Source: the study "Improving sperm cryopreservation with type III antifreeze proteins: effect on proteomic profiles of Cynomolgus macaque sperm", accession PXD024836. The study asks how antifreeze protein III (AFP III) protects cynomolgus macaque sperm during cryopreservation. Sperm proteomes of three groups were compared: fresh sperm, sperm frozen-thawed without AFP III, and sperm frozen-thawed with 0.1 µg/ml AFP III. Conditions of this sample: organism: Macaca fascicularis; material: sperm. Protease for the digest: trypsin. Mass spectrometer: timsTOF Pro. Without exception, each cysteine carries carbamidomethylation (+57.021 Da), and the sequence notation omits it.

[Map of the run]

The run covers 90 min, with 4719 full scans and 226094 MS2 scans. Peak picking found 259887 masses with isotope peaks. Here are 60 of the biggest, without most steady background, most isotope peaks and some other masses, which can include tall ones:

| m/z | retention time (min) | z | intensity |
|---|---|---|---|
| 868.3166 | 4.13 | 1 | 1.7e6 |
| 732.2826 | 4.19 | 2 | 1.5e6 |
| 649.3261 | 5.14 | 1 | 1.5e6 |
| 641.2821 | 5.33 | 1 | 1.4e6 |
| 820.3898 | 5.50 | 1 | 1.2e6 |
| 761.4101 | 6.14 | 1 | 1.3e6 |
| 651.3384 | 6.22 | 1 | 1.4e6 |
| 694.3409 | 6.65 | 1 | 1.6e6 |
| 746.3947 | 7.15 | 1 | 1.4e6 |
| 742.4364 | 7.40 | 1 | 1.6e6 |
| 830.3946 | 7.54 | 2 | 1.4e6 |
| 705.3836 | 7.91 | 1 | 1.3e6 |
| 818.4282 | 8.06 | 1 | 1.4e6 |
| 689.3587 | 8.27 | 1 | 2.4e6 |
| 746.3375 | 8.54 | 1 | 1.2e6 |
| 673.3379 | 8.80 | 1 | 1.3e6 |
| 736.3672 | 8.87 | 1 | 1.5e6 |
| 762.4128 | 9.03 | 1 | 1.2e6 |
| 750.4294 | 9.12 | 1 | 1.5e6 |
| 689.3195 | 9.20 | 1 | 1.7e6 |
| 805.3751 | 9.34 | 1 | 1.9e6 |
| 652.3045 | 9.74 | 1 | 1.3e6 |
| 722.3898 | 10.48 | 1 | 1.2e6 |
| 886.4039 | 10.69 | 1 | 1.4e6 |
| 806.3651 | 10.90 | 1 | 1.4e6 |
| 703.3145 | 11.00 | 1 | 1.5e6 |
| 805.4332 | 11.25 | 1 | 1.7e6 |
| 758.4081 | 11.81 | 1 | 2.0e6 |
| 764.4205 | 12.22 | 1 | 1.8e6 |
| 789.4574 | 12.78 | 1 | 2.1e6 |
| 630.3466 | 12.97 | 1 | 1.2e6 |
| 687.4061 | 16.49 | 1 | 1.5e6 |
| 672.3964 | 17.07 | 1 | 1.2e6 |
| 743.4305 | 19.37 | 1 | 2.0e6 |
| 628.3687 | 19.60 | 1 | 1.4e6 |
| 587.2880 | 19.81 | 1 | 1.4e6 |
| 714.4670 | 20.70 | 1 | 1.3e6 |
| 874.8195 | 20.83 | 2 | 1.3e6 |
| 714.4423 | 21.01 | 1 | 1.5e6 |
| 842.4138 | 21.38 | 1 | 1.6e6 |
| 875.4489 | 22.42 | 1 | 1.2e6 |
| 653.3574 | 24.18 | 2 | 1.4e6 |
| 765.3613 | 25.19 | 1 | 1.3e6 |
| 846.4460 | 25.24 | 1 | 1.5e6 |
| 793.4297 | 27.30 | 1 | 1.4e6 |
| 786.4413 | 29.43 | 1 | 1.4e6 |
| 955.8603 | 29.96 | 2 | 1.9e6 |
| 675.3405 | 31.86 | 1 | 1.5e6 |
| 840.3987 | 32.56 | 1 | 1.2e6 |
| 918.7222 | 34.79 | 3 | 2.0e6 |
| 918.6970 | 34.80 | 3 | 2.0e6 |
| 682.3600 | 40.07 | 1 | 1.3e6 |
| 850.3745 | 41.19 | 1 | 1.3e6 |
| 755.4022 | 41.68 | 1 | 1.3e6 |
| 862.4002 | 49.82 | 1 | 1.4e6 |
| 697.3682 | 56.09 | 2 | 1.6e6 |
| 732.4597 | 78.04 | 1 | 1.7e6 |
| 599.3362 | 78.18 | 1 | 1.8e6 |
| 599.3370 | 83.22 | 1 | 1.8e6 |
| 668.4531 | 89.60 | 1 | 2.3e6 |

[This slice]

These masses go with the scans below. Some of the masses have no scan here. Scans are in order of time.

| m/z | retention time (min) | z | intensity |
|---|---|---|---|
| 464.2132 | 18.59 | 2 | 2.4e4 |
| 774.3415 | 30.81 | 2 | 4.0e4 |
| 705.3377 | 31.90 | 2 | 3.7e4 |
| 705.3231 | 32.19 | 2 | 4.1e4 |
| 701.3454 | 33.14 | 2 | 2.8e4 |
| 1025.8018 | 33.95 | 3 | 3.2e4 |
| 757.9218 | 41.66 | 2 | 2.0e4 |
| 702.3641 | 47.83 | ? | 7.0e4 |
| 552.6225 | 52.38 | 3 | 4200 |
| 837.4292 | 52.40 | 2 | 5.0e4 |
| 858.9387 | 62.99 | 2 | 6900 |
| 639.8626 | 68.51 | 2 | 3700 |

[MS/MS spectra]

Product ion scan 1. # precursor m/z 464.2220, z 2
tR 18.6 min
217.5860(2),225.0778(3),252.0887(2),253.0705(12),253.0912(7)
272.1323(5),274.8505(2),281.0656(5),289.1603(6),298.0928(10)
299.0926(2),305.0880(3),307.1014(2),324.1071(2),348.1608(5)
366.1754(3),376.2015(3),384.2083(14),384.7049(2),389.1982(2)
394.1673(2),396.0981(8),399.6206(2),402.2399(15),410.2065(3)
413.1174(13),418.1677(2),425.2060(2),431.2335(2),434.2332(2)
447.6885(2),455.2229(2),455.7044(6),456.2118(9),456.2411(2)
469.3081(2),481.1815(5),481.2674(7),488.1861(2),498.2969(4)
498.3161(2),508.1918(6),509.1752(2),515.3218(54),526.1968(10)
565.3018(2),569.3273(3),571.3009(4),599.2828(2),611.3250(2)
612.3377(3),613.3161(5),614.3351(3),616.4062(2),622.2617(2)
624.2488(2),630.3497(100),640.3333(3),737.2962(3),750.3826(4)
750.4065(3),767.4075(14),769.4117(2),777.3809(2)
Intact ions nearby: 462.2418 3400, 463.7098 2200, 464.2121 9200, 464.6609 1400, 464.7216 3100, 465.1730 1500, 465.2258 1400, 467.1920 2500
Candidate sequences:
- CHDLLNR (confident)
Annotation:
  289.1603 y2
  402.2399 y3
  515.3218 y4
  630.3497 y5
  767.4075 y6
  384.2083 y6(2+)
  298.0928 b2
  413.1174 b3
  526.1968 b4
  272.1323 y2-NH3
  498.2969 y4-NH3
  612.3377 y5-H2O
  613.3161 y5-NH3
  750.3826 y6-NH3
  508.1918 b4-H2O
  455.2229 parent-H2O(2+)
  455.7044 parent-NH3(2+)
  253.0912 internal HD
  366.1754 internal HDL
  456.2411 internal DLLN

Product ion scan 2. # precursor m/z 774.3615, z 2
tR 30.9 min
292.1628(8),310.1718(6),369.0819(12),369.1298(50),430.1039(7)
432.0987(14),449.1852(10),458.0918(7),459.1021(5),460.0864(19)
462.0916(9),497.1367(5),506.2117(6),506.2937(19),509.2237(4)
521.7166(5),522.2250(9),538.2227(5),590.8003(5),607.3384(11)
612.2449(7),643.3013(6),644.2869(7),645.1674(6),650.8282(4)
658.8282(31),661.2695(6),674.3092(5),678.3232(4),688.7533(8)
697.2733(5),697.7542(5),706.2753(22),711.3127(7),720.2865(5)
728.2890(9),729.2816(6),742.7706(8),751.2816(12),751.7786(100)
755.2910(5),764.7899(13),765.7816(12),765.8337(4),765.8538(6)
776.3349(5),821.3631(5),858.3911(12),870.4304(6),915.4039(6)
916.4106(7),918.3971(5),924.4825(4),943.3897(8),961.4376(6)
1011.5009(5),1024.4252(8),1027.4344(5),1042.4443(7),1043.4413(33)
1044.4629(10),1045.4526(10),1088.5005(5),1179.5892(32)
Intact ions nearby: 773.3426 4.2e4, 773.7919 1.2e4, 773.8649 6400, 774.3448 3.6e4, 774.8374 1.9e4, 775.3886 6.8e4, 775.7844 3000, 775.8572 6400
Candidate sequences:
- CAHPASMSVTPVYK (confident)
Annotation:
  310.1718 y2
  506.2937 y4
  607.3384 y5
  924.4825 y8
  1011.5009 y9
  1179.5892 y11
  658.8282 y12(2+)
  369.1298 b3
  755.2910 b7
  1042.4443 b10
  521.7166 b10(2+)
  292.1628 y2-H2O
  1024.4252 b10-H2O
  765.8538 parent-NH3(2+)

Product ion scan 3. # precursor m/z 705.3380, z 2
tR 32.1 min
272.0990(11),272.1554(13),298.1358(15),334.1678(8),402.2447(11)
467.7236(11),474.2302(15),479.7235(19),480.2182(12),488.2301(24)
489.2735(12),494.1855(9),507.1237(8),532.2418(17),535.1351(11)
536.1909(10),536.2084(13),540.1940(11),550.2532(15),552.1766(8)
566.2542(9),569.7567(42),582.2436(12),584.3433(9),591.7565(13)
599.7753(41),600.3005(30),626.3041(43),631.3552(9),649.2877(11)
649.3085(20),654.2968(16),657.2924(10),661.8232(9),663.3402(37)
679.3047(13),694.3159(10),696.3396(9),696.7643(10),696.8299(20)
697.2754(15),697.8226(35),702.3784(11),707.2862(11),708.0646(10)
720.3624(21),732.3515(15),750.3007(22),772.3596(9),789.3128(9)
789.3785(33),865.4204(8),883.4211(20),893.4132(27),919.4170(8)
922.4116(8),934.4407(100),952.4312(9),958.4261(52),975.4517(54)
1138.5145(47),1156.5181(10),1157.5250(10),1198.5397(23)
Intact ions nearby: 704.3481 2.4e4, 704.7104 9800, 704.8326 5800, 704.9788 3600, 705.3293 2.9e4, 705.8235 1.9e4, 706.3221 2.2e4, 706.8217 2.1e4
Candidate sequences: none found

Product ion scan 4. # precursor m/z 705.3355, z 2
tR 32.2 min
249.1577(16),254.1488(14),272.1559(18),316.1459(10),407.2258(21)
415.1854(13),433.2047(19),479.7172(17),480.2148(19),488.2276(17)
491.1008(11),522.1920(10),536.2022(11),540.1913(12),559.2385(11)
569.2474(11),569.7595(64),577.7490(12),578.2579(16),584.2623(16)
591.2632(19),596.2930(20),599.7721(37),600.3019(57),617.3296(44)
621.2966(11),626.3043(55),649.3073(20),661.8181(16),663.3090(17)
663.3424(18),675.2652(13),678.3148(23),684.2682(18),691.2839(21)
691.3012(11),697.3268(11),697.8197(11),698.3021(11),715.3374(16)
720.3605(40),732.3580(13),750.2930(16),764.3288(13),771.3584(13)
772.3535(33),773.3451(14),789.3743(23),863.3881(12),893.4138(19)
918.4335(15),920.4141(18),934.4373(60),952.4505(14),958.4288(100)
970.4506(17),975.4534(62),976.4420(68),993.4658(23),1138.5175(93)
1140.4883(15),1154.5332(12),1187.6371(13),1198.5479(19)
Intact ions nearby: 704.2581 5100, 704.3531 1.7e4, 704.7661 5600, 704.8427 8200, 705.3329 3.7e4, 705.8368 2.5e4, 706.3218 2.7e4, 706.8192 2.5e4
Candidate sequences: unknown

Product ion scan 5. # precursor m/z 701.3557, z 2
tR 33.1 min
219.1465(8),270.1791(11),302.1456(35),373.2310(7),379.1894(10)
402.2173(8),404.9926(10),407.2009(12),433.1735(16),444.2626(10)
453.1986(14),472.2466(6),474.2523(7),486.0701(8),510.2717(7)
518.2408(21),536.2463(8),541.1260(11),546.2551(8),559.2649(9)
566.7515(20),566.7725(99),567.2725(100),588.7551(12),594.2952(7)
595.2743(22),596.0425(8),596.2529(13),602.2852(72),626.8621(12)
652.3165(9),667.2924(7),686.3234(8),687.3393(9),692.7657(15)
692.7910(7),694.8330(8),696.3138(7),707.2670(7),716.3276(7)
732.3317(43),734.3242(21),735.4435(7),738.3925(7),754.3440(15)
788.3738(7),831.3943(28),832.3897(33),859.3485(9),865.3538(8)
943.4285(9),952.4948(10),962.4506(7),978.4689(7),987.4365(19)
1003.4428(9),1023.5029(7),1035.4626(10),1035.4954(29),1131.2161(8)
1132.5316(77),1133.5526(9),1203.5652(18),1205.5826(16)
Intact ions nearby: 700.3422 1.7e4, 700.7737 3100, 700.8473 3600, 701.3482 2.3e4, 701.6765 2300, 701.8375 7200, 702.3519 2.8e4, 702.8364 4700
Candidate sequences:
- VVAPGFVHTDMTK (confident)
Annotation:
  595.2743 y5
  732.3317 y6
  831.3943 y7
  978.4689 y8
  1035.4954 y9
  518.2408 y9(2+)
  1132.5316 y10
  566.7725 y10(2+)
  1203.5652 y11
  602.2852 y11(2+)
  270.1791 b3
  1023.5029 b10
  407.2009 y7-H2O(2+)
  302.1456 internal PGF
  567.2725 y10(2+) iso1

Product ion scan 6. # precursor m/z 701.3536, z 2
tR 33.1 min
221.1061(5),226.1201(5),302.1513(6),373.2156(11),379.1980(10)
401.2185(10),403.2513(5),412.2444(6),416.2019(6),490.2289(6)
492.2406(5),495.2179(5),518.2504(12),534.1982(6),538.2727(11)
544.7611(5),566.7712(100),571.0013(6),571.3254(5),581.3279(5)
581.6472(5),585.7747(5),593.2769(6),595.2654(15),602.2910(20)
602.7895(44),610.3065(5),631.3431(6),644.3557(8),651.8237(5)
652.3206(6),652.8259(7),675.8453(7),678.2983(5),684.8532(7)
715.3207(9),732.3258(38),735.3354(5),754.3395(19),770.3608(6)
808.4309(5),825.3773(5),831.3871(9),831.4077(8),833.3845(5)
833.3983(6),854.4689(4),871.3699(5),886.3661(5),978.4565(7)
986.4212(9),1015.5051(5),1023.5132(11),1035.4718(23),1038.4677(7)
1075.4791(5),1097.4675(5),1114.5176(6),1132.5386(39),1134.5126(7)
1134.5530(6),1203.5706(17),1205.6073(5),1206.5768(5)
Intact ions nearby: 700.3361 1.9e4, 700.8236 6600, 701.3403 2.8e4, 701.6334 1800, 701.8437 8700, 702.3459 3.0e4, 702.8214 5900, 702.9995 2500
Same precursor as scan 5 and at about the same time. Recurring here: that scan's y7, y8, y9, y9(2+), y10, y10(2+), y11 and y11(2+).
Candidate sequences:
- VVAPGFVHTDMTK (confident)
Annotation:
  379.1980 y3
  595.2654 y5
  732.3258 y6
  831.4077 y7
  416.2019 y7(2+)
  978.4565 y8
  1035.4718 y9
  518.2504 y9(2+)
  1132.5386 y10
  566.7712 y10(2+)
  1203.5706 y11
  602.2910 y11(2+)
  651.8237 y12(2+)
  571.3254 b6
  1023.5132 b10
  1114.5176 y10-H2O
  593.2769 y11-H2O(2+)
  538.2727 internal PGFVH
  652.3206 y12(2+) iso1
  652.8259 y12(2+) iso2

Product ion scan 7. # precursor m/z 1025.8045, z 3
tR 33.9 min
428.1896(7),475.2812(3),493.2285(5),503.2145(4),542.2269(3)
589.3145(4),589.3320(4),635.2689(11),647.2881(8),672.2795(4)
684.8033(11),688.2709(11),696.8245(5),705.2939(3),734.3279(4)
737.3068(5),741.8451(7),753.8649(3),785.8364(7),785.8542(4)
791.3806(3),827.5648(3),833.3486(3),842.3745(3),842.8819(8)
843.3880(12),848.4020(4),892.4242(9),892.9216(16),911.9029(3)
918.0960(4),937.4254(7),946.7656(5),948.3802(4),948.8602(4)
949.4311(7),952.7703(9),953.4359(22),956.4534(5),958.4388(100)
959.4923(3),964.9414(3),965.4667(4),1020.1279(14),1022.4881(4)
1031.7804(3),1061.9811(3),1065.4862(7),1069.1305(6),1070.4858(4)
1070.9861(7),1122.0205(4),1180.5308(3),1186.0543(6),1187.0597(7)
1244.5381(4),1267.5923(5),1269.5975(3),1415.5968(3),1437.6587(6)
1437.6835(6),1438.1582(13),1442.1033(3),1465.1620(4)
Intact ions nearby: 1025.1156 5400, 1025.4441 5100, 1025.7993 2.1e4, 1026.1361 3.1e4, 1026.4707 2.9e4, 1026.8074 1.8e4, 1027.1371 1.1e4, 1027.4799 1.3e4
Candidate sequences:
- AMPQNYQDSLGHEVIVNNQCSTNSLQK (confident)
Annotation:
  475.2812 y4
  589.3320 y5
  937.4254 y8
  1065.4862 y9
  647.2881 y11(2+)
  696.8245 y12(2+)
  1122.0205 y20(2+)
  1186.0543 y21(2+)
  1267.5923 y22(2+)
  958.4388 y25(3+)
  428.1896 b4
  542.2269 b5
  705.2939 b6
  833.3486 b7
  948.3802 b8
  785.8542 b14(2+)
  842.3745 b15(2+)
  1465.1620 b26(2+)
  688.2709 b6-NH3
  1020.1279 parent-NH3(3+)

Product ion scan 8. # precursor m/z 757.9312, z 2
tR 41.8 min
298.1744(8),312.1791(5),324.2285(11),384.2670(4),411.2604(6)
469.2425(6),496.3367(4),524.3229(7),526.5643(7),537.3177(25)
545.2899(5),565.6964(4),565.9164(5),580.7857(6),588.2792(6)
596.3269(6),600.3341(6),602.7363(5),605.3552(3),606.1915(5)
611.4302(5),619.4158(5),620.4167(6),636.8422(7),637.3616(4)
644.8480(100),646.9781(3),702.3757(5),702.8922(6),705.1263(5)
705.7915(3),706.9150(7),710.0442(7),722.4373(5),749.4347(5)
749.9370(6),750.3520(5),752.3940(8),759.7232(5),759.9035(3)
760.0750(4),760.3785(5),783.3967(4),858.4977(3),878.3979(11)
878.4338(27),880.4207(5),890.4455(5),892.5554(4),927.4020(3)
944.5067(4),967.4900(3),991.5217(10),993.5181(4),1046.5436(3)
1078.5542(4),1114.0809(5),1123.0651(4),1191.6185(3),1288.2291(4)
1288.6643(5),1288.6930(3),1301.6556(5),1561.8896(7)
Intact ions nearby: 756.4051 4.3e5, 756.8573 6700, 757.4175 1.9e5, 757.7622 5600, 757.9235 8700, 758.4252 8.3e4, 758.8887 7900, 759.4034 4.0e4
Candidate sequences:
- IIPISLPEDHRPK (confident)
Annotation:
  537.3177 y4
  878.4338 y7
  991.5217 y8
  1078.5542 y9
  1191.6185 y10
  596.3269 y10(2+)
  1288.6930 y11
  644.8480 y11(2+)
  324.2285 b3
  619.4158 b6-H2O
  749.4347 parent-NH3(2+)
  298.1744 internal PIS
  749.9370 parent-NH3(2+) iso1

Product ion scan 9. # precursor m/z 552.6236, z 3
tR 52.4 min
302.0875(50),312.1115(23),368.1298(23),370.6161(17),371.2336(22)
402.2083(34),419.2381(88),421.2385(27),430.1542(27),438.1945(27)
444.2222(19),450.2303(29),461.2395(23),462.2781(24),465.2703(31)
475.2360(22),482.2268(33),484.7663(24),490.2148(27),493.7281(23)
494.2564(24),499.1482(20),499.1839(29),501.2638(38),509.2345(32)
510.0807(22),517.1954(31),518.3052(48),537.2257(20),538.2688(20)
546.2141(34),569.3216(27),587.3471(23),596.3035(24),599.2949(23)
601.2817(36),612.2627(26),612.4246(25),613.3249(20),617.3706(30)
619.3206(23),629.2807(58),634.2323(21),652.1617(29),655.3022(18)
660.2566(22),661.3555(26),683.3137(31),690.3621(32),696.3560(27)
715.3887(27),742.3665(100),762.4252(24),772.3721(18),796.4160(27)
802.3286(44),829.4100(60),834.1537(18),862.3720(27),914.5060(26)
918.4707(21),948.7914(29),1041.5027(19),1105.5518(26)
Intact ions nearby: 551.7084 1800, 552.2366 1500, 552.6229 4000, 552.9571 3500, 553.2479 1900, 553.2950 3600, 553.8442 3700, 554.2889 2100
Candidate sequences:
- KAQDEGLLS(-h2o)DVVPFR (unlikely)
- KAQDEGLLSD(-h2o)VVPFR (unlikely)
The fragments leave the site open.
Annotation (top candidate):
  419.2381 y3
  518.3052 y4
  617.3706 y5
  914.5060 y8
  629.2807 b6
  742.3665 b7
  619.3206 b12(2+)
  402.2083 y3-NH3
  612.2627 b6-NH3
  430.1542 internal QDEG

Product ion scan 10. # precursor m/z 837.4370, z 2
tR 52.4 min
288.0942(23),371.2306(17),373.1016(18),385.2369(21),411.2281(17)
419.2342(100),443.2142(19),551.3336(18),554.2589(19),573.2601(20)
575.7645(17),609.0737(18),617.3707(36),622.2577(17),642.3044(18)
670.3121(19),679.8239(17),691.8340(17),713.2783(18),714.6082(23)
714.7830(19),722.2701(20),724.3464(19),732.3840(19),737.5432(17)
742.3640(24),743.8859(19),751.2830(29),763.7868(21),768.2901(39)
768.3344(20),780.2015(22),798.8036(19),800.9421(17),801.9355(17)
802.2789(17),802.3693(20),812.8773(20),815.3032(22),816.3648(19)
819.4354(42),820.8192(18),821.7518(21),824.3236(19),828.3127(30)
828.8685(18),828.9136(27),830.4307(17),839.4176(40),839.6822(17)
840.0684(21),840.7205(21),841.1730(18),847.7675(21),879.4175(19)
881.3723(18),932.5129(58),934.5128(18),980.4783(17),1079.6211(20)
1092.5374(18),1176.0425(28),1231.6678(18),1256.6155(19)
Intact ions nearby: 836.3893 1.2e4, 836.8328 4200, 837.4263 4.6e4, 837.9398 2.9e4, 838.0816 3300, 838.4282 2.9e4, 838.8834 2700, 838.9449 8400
Candidate sequences:
- KAQDEGLLSDVVPFR (probable)
Annotation:
  419.2342 y3
  617.3707 y5
  732.3840 y6
  819.4354 y7
  932.5129 y8
  1231.6678 y11
  443.2142 b4
  742.3640 b7
  554.2589 b5-H2O
  724.3464 b7-H2O
  828.9136 parent-NH3(2+)

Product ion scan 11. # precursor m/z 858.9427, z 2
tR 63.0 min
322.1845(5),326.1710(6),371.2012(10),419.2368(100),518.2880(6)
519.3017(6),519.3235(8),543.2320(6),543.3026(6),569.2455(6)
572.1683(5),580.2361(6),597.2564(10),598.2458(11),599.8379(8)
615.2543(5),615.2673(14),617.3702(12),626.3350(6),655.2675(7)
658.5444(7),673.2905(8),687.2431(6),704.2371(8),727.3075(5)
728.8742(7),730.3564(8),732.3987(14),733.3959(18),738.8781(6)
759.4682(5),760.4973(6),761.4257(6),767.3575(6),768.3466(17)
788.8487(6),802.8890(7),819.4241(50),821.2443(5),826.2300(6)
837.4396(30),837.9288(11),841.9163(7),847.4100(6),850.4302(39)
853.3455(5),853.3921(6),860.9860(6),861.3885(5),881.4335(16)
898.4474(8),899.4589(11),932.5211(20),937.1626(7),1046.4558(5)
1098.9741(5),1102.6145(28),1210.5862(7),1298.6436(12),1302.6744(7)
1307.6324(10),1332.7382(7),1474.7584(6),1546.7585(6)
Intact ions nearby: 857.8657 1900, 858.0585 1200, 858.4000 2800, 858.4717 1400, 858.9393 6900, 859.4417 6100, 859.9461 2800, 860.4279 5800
Relative to scan 10, this peptide measures about 43.01 Da heavier. Recurring here: scan 10's y3, y5, y6, y7 and y8.
Candidate sequences:
- K(carb)AQDEGLLSDVVPFR (probable)
Annotation:
  322.1845 y2
  419.2368 y3
  617.3702 y5
  732.3987 y6
  819.4241 y7
  932.5211 y8
  1102.6145 y10
  1474.7584 y13
  371.2012 b3
  615.2673 b5
  898.4474 b8
  1298.6436 b12
  543.3026 y10-NH3(2+)
  728.8742 y13-H2O(2+)
  597.2564 b5-H2O
  598.2458 b5-NH3
  655.2675 b6-NH3
  767.3575 b7-H2O
  768.3466 b7-NH3
  881.4335 b8-NH3
  850.4302 parent-NH3(2+)

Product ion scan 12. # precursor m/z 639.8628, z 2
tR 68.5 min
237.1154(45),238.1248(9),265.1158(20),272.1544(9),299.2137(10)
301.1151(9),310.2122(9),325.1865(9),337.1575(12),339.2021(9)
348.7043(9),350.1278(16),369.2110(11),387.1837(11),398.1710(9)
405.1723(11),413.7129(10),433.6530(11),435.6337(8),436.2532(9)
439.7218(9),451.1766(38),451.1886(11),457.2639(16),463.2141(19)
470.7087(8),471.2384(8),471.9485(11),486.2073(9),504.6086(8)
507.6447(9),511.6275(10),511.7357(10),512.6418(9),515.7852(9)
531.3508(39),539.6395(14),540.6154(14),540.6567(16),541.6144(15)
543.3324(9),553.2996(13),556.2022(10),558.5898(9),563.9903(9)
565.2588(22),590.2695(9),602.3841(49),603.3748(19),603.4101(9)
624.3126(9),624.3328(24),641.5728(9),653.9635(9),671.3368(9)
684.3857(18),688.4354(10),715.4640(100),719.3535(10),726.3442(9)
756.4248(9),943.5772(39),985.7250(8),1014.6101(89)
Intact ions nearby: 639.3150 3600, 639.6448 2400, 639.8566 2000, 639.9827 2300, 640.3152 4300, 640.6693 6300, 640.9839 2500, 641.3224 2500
Candidate sequences:
- TYADIIASAILK (confident)
Annotation:
  531.3508 y5
  602.3841 y6
  715.4640 y7
  943.5772 y9
  1014.6101 y10
  265.1158 b2
  451.1766 b4
  463.2141 internal YADI

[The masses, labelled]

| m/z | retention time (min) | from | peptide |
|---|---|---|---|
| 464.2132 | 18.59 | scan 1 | CHDLLNR |
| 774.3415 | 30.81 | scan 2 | CAHPASMSVTPVYK |
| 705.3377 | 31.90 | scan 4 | not assigned |
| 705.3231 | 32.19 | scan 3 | not assigned |
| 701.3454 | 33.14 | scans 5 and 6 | VVAPGFVHTDMTK |
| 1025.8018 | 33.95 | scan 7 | AMPQNYQDSLGHEVIVNNQCSTNSLQK |
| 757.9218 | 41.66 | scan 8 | IIPISLPEDHRPK |
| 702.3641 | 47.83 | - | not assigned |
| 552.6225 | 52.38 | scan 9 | KAQDEGLLS(-h2o)DVVPFR (only a guess) |
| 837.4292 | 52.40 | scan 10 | KAQDEGLLSDVVPFR |
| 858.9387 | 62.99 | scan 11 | K(carb)AQDEGLLSDVVPFR |
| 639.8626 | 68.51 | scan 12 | TYADIIASAILK |